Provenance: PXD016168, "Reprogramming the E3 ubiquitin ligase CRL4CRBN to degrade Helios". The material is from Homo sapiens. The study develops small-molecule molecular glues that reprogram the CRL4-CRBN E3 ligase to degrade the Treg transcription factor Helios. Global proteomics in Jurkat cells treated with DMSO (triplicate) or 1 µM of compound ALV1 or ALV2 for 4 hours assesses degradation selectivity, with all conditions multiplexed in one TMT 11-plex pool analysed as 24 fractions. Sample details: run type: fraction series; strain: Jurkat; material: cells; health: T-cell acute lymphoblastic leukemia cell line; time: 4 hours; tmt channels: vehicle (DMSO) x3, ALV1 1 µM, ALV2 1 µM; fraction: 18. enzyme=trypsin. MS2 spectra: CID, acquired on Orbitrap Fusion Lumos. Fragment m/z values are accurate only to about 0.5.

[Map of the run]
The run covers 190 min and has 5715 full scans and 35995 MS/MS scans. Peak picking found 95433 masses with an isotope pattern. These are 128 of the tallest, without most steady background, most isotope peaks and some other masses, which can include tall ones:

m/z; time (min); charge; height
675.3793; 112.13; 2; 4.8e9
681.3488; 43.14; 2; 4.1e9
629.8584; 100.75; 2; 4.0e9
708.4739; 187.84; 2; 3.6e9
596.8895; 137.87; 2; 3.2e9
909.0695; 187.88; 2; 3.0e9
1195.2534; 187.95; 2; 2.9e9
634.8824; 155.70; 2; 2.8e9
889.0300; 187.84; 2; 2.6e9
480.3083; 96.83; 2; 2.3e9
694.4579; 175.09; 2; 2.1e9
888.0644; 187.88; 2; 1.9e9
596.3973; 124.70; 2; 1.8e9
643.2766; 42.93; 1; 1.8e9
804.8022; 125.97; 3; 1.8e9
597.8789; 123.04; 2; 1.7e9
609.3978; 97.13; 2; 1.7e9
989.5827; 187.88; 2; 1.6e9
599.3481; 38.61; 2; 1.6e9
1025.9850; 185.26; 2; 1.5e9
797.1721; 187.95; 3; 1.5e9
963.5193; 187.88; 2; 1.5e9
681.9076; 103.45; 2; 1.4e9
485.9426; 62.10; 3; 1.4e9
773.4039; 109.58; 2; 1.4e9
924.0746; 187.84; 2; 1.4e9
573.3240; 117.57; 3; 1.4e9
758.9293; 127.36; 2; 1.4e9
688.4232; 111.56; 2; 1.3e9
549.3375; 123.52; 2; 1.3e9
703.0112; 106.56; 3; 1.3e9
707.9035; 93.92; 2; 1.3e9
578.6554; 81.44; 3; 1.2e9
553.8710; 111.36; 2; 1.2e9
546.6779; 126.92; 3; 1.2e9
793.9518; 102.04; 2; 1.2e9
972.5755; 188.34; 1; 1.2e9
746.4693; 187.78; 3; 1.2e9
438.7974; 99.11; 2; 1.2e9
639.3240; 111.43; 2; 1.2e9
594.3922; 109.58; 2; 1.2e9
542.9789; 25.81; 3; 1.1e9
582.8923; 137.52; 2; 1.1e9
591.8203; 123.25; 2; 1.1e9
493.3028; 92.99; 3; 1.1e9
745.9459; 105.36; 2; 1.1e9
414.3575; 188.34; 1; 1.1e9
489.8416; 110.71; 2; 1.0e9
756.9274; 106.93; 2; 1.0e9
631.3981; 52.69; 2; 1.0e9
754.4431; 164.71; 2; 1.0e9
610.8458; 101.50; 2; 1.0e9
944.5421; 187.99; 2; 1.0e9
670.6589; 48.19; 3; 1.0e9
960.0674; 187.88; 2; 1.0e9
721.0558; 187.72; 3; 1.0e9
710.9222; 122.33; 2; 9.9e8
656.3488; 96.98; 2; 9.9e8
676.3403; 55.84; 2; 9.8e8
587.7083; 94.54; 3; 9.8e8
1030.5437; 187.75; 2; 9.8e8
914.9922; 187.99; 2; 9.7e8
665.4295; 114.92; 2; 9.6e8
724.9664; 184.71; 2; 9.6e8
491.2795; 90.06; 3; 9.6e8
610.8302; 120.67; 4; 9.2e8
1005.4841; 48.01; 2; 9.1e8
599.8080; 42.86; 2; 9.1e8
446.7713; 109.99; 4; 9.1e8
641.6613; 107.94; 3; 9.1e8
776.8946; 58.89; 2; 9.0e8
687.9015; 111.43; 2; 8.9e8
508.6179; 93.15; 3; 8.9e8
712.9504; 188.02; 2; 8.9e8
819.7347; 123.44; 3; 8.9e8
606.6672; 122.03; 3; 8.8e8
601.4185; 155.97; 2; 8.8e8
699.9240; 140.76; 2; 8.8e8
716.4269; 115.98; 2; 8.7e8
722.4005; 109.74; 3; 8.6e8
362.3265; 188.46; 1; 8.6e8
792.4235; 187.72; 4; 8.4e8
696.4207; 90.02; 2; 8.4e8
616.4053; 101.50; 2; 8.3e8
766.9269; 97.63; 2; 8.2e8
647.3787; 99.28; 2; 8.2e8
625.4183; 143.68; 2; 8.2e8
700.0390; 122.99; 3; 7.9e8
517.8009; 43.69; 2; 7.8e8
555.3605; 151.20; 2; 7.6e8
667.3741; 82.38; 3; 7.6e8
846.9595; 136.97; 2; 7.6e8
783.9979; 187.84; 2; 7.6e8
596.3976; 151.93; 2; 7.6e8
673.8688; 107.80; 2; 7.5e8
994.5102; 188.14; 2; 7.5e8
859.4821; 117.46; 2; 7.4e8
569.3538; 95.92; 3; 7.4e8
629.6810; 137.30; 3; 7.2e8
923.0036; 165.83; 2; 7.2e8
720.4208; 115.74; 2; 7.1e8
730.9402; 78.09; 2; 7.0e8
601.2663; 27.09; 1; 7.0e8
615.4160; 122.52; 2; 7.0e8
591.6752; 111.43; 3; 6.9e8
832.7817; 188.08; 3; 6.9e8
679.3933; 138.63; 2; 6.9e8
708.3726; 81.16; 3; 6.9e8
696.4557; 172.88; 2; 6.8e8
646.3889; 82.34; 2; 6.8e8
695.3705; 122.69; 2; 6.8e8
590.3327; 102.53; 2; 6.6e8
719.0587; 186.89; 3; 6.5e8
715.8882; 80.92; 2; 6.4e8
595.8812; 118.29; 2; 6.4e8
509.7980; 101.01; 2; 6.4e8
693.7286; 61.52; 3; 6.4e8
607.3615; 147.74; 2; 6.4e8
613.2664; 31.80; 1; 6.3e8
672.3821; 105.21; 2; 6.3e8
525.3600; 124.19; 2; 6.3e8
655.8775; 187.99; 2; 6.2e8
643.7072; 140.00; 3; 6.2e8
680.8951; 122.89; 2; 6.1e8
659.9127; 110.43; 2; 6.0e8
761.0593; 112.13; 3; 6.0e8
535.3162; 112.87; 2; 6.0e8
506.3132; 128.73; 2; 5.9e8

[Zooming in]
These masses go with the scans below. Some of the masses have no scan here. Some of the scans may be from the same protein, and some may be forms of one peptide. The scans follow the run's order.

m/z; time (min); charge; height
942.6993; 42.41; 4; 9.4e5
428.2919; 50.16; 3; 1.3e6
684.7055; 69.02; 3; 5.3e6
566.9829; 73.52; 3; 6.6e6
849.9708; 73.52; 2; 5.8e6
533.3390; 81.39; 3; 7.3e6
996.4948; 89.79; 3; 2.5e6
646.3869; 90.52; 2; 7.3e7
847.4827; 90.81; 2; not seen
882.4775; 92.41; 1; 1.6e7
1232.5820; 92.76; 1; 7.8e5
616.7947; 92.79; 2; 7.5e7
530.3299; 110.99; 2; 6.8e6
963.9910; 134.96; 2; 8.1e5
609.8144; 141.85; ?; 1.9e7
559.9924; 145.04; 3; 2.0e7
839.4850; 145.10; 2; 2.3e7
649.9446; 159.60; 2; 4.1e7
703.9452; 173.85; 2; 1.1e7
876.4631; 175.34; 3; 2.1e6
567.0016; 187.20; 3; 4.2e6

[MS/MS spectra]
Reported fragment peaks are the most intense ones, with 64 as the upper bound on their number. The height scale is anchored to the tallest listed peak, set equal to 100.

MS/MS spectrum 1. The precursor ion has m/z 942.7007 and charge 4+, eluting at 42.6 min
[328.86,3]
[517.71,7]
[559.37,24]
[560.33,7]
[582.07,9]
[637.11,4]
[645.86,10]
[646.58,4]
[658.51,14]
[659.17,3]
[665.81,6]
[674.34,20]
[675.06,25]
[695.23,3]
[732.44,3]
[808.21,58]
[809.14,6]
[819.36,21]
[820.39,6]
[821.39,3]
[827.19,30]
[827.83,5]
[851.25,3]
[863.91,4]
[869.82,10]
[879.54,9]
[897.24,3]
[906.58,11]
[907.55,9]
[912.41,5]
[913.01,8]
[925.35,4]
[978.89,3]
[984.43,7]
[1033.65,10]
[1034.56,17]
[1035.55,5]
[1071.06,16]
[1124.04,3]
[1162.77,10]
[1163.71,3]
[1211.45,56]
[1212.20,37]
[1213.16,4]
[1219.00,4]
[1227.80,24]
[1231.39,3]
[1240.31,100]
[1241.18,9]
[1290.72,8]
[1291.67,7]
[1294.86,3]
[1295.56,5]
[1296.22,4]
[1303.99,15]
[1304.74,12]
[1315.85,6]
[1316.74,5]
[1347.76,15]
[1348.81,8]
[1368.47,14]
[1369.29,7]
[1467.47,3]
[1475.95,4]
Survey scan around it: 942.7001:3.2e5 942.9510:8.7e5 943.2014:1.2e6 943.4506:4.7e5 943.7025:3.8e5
Peak assignments: {"559.37": "b4", "560.33": "b4 13C", "658.51": "y12 2+", "808.21": "y23 3+", "827.19": "y24 3+", "869.82": "y25 3+", "906.58": "b7", "1033.65": "y9", "1034.56": "b8", "1035.55": "b8 13C", "1162.77": "y22 2+ or b9", "1211.45": "y23 2+", "1290.72": "b10", "1291.67": "b10 13C", "1303.99": "y25 2+", "1315.85": "y12", "1316.74": "y12 13C", "1347.76": "b11", "1348.81": "b11 13C", "1368.47": "b25 2+"}
Peptide: [TMT6plex]-GGTNPYSQQQGPPSGPQQGHGYPGQPYGSQTPQR
Reliability: 90%

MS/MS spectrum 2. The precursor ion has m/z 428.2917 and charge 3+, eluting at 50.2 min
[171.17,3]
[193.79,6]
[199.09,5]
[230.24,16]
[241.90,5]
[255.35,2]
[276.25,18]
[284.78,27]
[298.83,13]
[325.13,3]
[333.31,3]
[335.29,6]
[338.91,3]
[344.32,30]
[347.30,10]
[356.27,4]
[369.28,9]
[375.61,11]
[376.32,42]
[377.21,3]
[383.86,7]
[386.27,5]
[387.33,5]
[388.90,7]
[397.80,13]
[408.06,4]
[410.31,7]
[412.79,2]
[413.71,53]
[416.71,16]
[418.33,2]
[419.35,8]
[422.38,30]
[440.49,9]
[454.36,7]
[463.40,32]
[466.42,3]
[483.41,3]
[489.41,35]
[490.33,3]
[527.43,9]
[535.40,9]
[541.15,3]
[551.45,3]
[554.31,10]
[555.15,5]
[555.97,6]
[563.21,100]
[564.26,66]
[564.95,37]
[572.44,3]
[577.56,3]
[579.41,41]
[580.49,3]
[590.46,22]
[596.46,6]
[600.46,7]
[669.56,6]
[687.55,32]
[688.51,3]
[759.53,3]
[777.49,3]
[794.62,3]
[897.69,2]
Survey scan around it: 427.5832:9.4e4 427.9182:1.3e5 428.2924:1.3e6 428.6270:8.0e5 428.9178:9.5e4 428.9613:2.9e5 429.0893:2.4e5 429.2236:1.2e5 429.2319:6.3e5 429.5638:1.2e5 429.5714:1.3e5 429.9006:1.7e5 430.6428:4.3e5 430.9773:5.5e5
Peak assignments: {"298.83": "b3 2+", "344.32": "y4 2+", "347.30": "b4 2+", "376.32": "y1", "377.21": "y1 13C", "386.27": "b1", "397.80": "b5 2+", "422.38": "prec-H2O 3+", "440.49": "y6-H2O 2+", "454.36": "b6 2+", "483.41": "b2", "489.41": "y2", "490.33": "y2 13C", "572.44": "y3-H2O", "579.41": "b3-NH3", "580.49": "b3-NH3 13C", "590.46": "y3", "596.46": "b3", "687.55": "y4", "688.51": "y4 13C", "794.62": "b5", "897.69": "y6"}
Peptide: [TMT6plex]-RPIPTIK[TMT6plex]
Reliability: 99%

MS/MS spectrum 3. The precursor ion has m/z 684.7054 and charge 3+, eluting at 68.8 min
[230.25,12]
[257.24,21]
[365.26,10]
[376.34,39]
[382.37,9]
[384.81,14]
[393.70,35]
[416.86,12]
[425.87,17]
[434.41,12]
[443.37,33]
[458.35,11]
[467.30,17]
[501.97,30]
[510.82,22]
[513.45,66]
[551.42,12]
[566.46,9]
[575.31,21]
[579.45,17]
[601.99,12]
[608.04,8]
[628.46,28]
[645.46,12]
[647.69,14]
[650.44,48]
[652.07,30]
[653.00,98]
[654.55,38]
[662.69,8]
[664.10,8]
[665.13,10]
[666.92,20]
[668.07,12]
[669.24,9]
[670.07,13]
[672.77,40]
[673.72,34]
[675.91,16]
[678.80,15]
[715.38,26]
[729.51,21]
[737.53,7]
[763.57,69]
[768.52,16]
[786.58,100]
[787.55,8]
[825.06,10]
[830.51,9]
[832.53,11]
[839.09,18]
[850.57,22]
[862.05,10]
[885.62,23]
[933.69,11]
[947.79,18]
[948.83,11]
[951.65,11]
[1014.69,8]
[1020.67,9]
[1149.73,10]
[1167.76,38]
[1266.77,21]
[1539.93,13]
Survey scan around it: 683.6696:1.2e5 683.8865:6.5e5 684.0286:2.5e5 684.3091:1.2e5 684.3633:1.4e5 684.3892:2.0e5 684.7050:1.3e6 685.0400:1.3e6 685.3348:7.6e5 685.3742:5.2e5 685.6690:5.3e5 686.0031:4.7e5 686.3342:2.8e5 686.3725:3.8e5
Peak assignments: {"257.24": "y2 2+", "365.26": "y4 2+ or a1", "376.34": "y1", "382.37": "b5 2+", "393.70": "y5 2+", "425.87": "b6 2+", "443.37": "y6 2+", "513.45": "y2", "551.42": "a3 or y8 2+", "579.45": "b3", "601.99": "y9 2+", "628.46": "y3", "645.46": "y10 2+", "650.44": "b4", "662.69": "b11 2+", "678.80": "prec-H2O 3+", "729.51": "y4", "737.53": "y12 2+", "763.57": "b5", "768.52": "y5-H2O", "786.58": "y5", "787.55": "y5 13C", "832.53": "b6-H2O", "839.09": "b14 2+", "850.57": "b6", "885.62": "y6", "951.65": "b7", "1014.69": "y7", "1020.67": "b8-H2O", "1149.73": "b9-H2O", "1167.76": "b9", "1266.77": "b10", "1539.93": "b13"}
Peptide: [TMT6plex]-YSVAISTSEVGTDHK[TMT6plex]
Reliability: 99%

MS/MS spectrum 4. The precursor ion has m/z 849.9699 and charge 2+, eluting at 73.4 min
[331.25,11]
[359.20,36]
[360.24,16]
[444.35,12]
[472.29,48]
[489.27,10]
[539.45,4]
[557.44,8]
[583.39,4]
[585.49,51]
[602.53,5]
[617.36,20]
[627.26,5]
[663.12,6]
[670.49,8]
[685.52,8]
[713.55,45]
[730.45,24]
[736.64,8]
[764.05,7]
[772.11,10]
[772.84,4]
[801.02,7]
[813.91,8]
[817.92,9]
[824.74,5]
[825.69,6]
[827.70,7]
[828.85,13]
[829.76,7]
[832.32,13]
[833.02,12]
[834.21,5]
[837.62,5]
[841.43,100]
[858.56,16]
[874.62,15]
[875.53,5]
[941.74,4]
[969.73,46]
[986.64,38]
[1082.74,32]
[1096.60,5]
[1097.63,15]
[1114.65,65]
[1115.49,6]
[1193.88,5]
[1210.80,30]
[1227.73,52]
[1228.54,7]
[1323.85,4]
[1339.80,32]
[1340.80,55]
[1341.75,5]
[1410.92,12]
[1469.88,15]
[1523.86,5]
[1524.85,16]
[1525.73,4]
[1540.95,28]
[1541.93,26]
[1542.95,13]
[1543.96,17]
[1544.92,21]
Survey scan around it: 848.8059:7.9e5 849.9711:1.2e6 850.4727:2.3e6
Peak assignments: {"331.25": "a1", "359.20": "b1", "360.24": "y3", "444.35": "a2", "472.29": "b2", "489.27": "y4", "557.44": "a3", "585.49": "b3", "617.36": "y5", "685.52": "a4", "713.55": "b4", "730.45": "y6", "858.56": "y7", "969.73": "b6", "986.64": "y8", "1082.74": "b7", "1096.60": "y9-H2O", "1097.63": "y9-NH3", "1114.65": "y9", "1115.49": "y9 13C", "1193.88": "b8-NH3", "1210.80": "b8", "1227.73": "y10", "1228.54": "y10 13C", "1323.85": "y11-NH3", "1339.80": "b9", "1340.80": "y11", "1341.75": "y11 13C", "1410.92": "b10", "1524.85": "b11", "1525.73": "b11 13C"}
Peptide: [TMT6plex]-ELLQQQLQEANR
Reliability: 99%

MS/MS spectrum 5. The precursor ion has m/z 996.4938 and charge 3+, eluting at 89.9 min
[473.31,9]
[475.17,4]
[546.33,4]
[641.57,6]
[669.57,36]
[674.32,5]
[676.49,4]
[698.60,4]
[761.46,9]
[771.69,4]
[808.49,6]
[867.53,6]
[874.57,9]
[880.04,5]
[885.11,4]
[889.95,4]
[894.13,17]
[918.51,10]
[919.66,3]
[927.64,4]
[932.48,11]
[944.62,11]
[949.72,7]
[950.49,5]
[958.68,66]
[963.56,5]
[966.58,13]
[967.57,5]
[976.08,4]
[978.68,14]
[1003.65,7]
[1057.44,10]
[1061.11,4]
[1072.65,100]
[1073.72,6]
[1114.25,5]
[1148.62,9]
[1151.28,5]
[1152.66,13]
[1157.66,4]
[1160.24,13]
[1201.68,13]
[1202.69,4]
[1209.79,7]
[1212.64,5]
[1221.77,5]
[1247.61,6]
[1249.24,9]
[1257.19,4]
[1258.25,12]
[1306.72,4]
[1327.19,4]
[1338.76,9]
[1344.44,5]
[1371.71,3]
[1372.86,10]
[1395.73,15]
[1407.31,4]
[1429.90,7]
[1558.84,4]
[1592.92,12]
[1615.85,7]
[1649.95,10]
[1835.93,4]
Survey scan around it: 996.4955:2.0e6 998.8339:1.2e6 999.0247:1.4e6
Peak assignments: {"473.31": "b3", "546.33": "y6", "669.57": "b5", "674.32": "y7", "698.60": "y14 2+", "761.46": "y8", "808.49": "y16 2+", "867.53": "b7", "874.57": "y9", "885.11": "b16-H2O 2+", "889.95": "y17 2+", "894.13": "b16 2+", "918.51": "y18 2+", "958.68": "b17 2+", "966.58": "b8", "967.57": "b8 13C", "1003.65": "y10", "1057.44": "b19 2+", "1061.11": "y21 2+", "1072.65": "y11", "1073.72": "y11 13C", "1114.25": "b20 2+", "1148.62": "b21-H2O 2+", "1151.28": "y23-H2O 2+", "1152.66": "b10", "1157.66": "b21 2+", "1160.24": "y23 2+", "1201.68": "y12", "1202.69": "y12 13C", "1209.79": "b11", "1212.64": "b22-H2O 2+", "1221.77": "b22 2+", "1257.19": "b23 2+", "1258.25": "y25 2+", "1327.19": "b25-H2O 2+", "1338.76": "y13", "1344.44": "y27 2+", "1371.71": "b26 2+", "1372.86": "b12", "1395.73": "y14", "1407.31": "b27 2+", "1429.90": "b13", "1558.84": "y15", "1592.92": "b14", "1615.85": "y16", "1649.95": "b15", "1835.93": "y18"}
Peptide: [TMT6plex]-ATAPVPTVGEGYGYGHES[Dehydrated]ELSQASAAAR
Reliability: 70%
Other candidates: [TMT6plex]-ATAPVPTVGEGYGYGHESE[Dehydrated]LSQASAAAR (confidence 15%); something else (confidence 15%)
Localization is not certain.

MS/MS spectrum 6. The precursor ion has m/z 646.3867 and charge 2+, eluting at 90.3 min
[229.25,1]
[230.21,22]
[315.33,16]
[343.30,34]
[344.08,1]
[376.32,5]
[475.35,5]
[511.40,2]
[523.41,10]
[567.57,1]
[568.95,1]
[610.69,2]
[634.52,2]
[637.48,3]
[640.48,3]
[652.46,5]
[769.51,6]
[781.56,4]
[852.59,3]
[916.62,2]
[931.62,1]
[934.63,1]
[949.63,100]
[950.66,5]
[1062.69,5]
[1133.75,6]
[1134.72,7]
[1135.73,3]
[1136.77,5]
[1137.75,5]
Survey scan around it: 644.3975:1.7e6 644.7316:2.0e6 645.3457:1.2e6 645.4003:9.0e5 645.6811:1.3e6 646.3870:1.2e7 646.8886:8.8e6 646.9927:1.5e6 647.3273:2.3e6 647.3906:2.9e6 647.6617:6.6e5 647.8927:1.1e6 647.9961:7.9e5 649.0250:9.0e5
Peak assignments: {"315.33": "a1", "343.30": "b1", "376.32": "y1", "475.35": "y6 2+", "511.40": "b3", "523.41": "y2", "637.48": "prec-H2O 2+", "640.48": "b4", "652.46": "y3", "769.51": "b5", "781.56": "y4", "852.59": "y5", "916.62": "b6", "931.62": "y6-H2O", "949.63": "y6", "950.66": "y6 13C"}
Peptide: [TMT6plex]-LPAEEFK[TMT6plex]
Reliability: 99%

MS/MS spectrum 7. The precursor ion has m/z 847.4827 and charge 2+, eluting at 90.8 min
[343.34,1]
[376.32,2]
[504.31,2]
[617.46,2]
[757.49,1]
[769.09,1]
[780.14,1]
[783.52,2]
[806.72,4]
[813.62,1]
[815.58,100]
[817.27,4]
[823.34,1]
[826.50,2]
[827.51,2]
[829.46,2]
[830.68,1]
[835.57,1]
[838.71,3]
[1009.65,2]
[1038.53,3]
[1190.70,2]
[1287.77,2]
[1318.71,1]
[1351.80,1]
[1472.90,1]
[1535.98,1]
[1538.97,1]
Peak assignments: {"343.34": "b1", "376.32": "y1", "617.46": "y3", "838.71": "prec-H2O 2+", "1318.71": "b10"}
Peptide: [TMT6plex]-IGSNM[Oxidation]ESLLQK[TMT6plex]
Reliability: 90%

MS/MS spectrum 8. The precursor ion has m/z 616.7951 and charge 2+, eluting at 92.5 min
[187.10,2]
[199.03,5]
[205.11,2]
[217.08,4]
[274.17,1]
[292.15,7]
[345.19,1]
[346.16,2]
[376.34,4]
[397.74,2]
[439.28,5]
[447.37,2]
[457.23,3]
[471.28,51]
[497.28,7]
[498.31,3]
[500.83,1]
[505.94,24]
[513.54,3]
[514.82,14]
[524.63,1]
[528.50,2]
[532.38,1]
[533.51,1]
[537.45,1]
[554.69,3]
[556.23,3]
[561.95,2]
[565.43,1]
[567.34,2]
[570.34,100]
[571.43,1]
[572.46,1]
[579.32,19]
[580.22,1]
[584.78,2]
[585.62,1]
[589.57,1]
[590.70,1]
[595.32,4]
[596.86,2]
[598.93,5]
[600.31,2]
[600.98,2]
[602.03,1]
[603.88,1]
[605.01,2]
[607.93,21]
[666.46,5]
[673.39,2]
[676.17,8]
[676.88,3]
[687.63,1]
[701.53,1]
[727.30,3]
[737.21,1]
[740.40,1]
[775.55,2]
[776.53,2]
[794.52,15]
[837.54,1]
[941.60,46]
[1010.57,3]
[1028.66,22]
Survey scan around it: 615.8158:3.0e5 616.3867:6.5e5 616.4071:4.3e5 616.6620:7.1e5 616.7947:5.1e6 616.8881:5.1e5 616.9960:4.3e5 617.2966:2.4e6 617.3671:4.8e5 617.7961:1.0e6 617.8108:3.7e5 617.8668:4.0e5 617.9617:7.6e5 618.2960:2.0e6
Peak assignments: {"205.11": "y2", "292.15": "y3", "439.28": "y4", "567.34": "y5", "607.93": "prec-H2O 2+", "666.46": "b3", "727.30": "y6", "794.52": "b4", "941.60": "b5", "1010.57": "b6-H2O", "1028.66": "b6"}
Peptide: [TMT6plex]-LYC[Carbamidomethyl]QFSEG
Reliability: 99%

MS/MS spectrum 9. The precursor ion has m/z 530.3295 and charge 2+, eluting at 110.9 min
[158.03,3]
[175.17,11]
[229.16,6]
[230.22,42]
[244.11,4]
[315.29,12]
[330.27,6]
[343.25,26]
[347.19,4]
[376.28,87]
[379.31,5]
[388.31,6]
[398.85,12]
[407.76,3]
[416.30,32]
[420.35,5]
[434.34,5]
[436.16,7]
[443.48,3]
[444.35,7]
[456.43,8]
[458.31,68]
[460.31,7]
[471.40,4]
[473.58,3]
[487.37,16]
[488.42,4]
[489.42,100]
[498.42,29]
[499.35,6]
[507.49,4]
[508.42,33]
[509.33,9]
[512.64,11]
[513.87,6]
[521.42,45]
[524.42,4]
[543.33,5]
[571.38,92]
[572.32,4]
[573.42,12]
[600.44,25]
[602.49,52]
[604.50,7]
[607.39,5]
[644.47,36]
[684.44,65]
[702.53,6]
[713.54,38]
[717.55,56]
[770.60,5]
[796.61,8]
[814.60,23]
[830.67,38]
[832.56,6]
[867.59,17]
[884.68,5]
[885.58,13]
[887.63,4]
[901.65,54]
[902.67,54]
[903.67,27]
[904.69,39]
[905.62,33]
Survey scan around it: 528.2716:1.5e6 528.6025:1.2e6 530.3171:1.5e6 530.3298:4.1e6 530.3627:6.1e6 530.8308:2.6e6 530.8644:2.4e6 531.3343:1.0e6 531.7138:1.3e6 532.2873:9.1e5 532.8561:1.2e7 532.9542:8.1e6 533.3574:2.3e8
Peak assignments: {"175.17": "y1", "229.16": "y2-NH3", "330.27": "y3-NH3", "347.19": "y3", "388.31": "a1", "416.30": "b1", "460.31": "y4", "487.37": "b2", "488.42": "b2 13C", "521.42": "prec-H2O 2+", "573.42": "y5", "600.44": "b3", "644.47": "y6", "713.54": "b4", "796.61": "b5-H2O", "814.60": "b5", "867.59": "b6-H2O", "885.58": "b6"}
Peptide: [TMT6plex]-WAILTAR
Reliability: 99%

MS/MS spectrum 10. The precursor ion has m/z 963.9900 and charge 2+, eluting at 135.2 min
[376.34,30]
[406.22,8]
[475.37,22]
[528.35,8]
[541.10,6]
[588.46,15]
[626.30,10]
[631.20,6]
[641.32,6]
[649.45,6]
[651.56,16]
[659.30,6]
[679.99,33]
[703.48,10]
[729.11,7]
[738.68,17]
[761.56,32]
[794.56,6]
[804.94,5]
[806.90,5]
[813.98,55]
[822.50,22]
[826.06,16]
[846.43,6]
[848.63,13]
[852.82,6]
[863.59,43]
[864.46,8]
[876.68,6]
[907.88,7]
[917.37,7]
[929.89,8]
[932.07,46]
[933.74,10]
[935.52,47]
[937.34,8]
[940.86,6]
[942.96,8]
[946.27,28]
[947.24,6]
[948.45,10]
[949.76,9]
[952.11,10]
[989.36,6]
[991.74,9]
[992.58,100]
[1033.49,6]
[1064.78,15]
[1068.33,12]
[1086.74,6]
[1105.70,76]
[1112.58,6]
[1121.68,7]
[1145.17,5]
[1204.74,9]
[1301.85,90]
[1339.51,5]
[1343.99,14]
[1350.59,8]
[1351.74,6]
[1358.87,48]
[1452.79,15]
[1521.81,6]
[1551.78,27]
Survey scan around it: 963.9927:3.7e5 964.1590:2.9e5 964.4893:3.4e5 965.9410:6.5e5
Peak assignments: {"376.34": "y1", "406.22": "b3", "475.37": "y2", "588.46": "y3", "626.30": "b5", "651.56": "y9 2+", "679.99": "y10 2+", "703.48": "y4", "761.56": "y11 2+", "822.50": "b7", "826.06": "y12 2+", "863.59": "y5", "864.46": "y5 13C", "935.52": "b8", "992.58": "y6", "1105.70": "y7", "1204.74": "y8", "1301.85": "y9", "1339.51": "b11", "1358.87": "y10", "1452.79": "b12", "1521.81": "y11", "1551.78": "b13"}
Peptide: FEEYGPVIEC[Carbamidomethyl]DIVK[TMT6plex]
Reliability: 99%

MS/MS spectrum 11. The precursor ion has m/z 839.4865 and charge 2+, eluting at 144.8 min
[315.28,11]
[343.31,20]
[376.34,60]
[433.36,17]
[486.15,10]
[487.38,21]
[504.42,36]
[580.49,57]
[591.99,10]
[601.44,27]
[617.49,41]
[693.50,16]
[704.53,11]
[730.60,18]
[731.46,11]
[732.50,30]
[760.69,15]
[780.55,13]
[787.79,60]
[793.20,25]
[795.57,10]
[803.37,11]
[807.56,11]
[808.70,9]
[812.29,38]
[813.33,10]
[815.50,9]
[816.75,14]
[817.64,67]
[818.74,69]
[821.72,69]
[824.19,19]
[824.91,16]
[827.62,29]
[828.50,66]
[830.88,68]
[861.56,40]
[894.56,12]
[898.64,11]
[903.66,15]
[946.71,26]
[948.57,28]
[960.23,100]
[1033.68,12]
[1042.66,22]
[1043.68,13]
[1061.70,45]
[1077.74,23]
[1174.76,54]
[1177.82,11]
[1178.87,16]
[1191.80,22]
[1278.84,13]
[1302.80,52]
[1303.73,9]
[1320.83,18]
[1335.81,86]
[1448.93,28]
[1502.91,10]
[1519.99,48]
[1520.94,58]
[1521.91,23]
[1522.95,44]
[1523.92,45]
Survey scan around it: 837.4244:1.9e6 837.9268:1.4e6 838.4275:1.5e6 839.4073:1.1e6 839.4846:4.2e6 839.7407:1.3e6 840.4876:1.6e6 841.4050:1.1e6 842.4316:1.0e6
Relative to scan 7, this peptide measures about 15.99 Da lighter. Recurring here: scan 7's b1, y1 and y3. Shifted by that mass: that scan's b10 to 1302.80.
Peak assignments: {"315.28": "a1", "343.31": "b1", "376.34": "y1", "487.38": "b3", "504.42": "y2", "601.44": "b4", "617.49": "y3", "704.53": "a5", "730.60": "y4", "731.46": "y4 13C", "732.50": "b5", "817.64": "y5", "830.88": "prec-H2O 2+", "861.56": "b6", "946.71": "y6", "948.57": "b7", "1033.68": "a8", "1061.70": "b8", "1077.74": "y7", "1174.76": "b9", "1191.80": "y8", "1278.84": "y9", "1302.80": "b10", "1303.73": "b10 13C", "1335.81": "y10"}
Peptide: [TMT6plex]-IGSNMESLLQK[TMT6plex]
Reliability: 99%

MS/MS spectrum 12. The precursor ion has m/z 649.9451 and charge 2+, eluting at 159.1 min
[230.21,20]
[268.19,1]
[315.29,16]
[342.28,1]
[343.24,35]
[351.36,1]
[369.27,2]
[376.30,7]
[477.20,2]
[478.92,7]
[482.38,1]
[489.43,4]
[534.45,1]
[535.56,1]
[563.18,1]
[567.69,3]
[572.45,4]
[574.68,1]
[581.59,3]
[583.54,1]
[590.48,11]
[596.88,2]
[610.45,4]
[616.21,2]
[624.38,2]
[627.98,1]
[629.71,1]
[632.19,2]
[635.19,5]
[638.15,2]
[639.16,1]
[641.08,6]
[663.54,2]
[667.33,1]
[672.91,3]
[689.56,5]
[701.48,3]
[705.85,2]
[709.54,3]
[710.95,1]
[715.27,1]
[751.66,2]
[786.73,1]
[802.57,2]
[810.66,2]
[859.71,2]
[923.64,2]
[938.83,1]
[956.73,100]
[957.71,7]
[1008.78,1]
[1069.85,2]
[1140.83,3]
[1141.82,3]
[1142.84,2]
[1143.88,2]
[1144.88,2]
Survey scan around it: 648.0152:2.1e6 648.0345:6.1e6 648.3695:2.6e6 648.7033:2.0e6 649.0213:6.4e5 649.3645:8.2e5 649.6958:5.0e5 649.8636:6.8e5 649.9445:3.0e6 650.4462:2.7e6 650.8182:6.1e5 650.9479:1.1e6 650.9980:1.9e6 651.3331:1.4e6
Peak assignments: {"315.29": "a1", "343.24": "b1", "376.30": "y1", "478.92": "y7 2+", "489.43": "y2", "572.45": "y3-H2O", "590.48": "y3", "610.45": "b4", "641.08": "prec-H2O 2+", "689.56": "y4", "709.54": "b5", "923.64": "b7", "956.73": "y7", "957.71": "y7 13C"}
Peptide: [TMT6plex]-IPGLVTLK[TMT6plex]
Reliability: 99%

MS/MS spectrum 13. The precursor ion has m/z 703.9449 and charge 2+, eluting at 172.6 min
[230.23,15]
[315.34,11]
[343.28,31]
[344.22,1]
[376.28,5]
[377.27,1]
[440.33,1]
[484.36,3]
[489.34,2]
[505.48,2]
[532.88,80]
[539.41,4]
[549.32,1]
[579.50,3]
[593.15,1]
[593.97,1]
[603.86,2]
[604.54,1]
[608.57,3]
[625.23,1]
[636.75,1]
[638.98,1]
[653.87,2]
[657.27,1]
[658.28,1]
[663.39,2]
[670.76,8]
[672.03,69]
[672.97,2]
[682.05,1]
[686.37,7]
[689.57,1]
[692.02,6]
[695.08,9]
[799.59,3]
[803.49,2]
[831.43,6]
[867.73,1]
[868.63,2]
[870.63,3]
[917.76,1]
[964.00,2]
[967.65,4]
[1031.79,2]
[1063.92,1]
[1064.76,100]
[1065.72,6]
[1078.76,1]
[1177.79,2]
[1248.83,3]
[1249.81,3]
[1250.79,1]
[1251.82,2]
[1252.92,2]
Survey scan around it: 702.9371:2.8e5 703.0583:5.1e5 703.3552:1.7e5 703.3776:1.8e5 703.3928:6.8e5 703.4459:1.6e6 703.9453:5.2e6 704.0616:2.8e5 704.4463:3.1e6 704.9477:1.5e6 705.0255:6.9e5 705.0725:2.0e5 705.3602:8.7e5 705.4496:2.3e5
Peak assignments: {"315.34": "a1", "343.28": "b1", "376.28": "y1", "377.27": "y1 13C", "484.36": "y6 2+", "532.88": "y7 2+", "539.41": "y2", "608.57": "b4", "686.37": "y3", "695.08": "prec-H2O 2+", "799.59": "y4", "868.63": "b6", "870.63": "y5", "967.65": "y6", "1064.76": "y7", "1065.72": "y7 13C"}
Peptide: [TMT6plex]-IPPALFYK[TMT6plex]
Reliability: 99%

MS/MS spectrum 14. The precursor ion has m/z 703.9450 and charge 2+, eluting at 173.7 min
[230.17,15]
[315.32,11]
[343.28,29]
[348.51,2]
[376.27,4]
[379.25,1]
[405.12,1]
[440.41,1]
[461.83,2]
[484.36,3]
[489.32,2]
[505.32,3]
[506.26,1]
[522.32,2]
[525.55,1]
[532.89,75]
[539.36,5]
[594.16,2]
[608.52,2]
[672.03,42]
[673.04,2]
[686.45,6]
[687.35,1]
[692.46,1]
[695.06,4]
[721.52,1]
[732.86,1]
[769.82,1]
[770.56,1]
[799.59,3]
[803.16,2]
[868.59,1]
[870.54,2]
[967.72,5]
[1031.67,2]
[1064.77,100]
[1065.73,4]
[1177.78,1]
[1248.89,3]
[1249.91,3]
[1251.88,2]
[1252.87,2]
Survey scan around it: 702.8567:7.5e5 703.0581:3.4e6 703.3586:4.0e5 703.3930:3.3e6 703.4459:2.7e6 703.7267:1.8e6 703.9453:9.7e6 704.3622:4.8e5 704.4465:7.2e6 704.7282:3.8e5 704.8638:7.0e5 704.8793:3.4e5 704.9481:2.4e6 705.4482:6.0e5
The same precursor as scan 13. Shared peaks include that scan's y1, y2, y3, y4, y6, y6 2+, y7 and y7 2+.
Peak assignments: {"315.32": "a1", "343.28": "b1", "376.27": "y1", "440.41": "b2", "484.36": "y6 2+", "532.89": "y7 2+", "539.36": "y2", "686.45": "y3", "687.35": "y3 13C", "695.06": "prec-H2O 2+", "721.52": "b5", "799.59": "y4", "868.59": "b6", "967.72": "y6", "1031.67": "b7", "1064.77": "y7", "1065.73": "y7 13C"}
Peptide: [TMT6plex]-IPPALFYK[TMT6plex]
Reliability: 99%

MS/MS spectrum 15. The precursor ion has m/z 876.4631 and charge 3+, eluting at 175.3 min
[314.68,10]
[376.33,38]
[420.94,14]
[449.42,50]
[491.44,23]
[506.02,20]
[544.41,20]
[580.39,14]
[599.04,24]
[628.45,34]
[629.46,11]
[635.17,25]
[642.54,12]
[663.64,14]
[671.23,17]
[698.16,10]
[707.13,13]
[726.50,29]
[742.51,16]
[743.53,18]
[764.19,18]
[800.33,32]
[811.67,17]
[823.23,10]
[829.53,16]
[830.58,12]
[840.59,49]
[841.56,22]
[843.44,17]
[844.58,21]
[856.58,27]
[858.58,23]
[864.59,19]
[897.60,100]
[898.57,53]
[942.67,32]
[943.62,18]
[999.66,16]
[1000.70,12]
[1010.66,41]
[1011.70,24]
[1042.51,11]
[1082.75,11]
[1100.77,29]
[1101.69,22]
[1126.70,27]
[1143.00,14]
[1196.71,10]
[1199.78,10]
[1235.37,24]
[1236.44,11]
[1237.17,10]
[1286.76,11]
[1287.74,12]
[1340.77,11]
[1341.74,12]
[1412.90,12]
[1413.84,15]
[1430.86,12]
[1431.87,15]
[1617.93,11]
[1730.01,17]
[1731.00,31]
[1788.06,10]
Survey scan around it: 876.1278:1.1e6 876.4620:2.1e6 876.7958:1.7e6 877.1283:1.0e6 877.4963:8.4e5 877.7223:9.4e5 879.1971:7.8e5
Peak assignments: {"376.33": "y1", "642.54": "b4", "671.23": "y11 2+", "764.19": "y13 2+", "856.58": "b6", "858.58": "b17 2+", "1042.51": "y19 2+", "1082.75": "y7", "1126.70": "b21 2+", "1287.74": "b11", "1340.77": "y11"}
Peptide: [TMT6plex]-MPSPVDASSADGGSGLGSHRRK[TMT6plex]
Reliability: 55%
Other candidates: something else (confidence 45%)

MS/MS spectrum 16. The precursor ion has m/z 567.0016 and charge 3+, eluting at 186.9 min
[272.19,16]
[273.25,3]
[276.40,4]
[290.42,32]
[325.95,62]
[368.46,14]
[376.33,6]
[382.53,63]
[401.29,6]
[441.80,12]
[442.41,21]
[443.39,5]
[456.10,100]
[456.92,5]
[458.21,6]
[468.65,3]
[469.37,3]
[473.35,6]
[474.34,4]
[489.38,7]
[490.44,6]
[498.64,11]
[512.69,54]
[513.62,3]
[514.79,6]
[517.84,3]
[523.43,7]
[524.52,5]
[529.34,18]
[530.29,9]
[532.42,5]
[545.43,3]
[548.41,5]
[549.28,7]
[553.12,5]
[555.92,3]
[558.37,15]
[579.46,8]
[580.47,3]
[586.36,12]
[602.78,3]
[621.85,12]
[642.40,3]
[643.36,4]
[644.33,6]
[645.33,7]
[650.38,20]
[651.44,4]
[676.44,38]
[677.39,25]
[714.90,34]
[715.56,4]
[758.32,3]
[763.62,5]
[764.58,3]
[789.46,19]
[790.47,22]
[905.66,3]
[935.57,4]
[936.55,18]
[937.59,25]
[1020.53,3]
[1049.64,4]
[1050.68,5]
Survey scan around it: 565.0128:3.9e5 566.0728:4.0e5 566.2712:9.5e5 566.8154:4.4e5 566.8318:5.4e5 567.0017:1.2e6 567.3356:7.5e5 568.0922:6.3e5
Peak assignments: {"272.19": "y2", "290.42": "b3 2+", "325.95": "b4 2+", "382.53": "b5 2+", "401.29": "y3", "442.41": "b2", "443.39": "b2 13C", "456.10": "b6 2+", "512.69": "b7 2+", "529.34": "y4", "579.46": "b3", "580.47": "b3 13C", "586.36": "b8 2+", "650.38": "b4", "651.44": "b4 13C", "676.44": "y5", "714.90": "b10 2+", "763.62": "b5", "764.58": "b5 13C", "789.46": "y6", "936.55": "y7", "1049.64": "y8"}
Peptide: [TMT6plex]-VLHALFLFQEPR
Reliability: 99%

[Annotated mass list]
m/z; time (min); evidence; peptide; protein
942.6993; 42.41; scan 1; [TMT6plex]-GGTNPYSQQQGPPSGPQQGHGYPGQPYGSQTPQR; ARID1A
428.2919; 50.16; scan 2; [TMT6plex]-RPIPTIK[TMT6plex]; DPYD
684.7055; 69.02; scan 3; [TMT6plex]-YSVAISTSEVGTDHK[TMT6plex]; TASOR
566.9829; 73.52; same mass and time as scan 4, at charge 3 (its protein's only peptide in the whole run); [TMT6plex]-ELLQQQLQEANR; GABPB2 (rests on one peptide)
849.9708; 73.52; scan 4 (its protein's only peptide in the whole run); [TMT6plex]-ELLQQQLQEANR; GABPB2 (rests on one peptide)
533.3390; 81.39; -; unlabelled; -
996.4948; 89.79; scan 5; [TMT6plex]-ATAPVPTVGEGYGYGHES[Dehydrated]ELSQASAAAR (site uncertain); RBM4
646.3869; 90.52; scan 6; [TMT6plex]-LPAEEFK[TMT6plex]; PNKP
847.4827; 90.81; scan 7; [TMT6plex]-IGSNM[Oxidation]ESLLQK[TMT6plex]; TASOR
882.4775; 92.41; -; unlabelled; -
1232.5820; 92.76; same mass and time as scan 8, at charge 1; [TMT6plex]-LYC[Carbamidomethyl]QFSEG; PNKP
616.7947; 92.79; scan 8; [TMT6plex]-LYC[Carbamidomethyl]QFSEG; PNKP
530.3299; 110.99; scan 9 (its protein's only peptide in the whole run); [TMT6plex]-WAILTAR; SETX (rests on one peptide)
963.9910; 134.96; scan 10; FEEYGPVIEC[Carbamidomethyl]DIVK[TMT6plex]; RBM4 (or a close relative)
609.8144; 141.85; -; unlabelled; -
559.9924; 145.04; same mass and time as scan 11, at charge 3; [TMT6plex]-IGSNMESLLQK[TMT6plex]; TASOR
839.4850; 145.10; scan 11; [TMT6plex]-IGSNMESLLQK[TMT6plex]; TASOR
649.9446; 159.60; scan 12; [TMT6plex]-IPGLVTLK[TMT6plex]; TASOR
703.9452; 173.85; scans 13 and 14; [TMT6plex]-IPPALFYK[TMT6plex]; TASOR
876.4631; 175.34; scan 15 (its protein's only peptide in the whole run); [TMT6plex]-MPSPVDASSADGGSGLGSHRRK[TMT6plex] (uncertain); SEBOX, if the peptide is right (rests on one peptide)
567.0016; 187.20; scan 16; [TMT6plex]-VLHALFLFQEPR; TASOR

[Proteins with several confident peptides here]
- Scans 3, 7, 11, 12, 13, 14 and 16: 5 peptides of Protein TASOR (TASOR, Q9UK61). These scans cover residues 406-413, 440-450, 489-500, 854-868 and 1291-1298 of its 1670 residues.
- Scans 5 and 10: 2 peptides of RNA-binding protein 4 (RBM4, Q9BWF3). These scans cover residues 98-111 and 314-341 of its 364 residues. 1 of the peptides could also come from a close relative.
- Scans 6 and 8: 2 peptides of Bifunctional polynucleotide phosphatase/kinase (PNKP, Q96T60). These scans cover residues 227-233 and 514-521 of its 521 residues.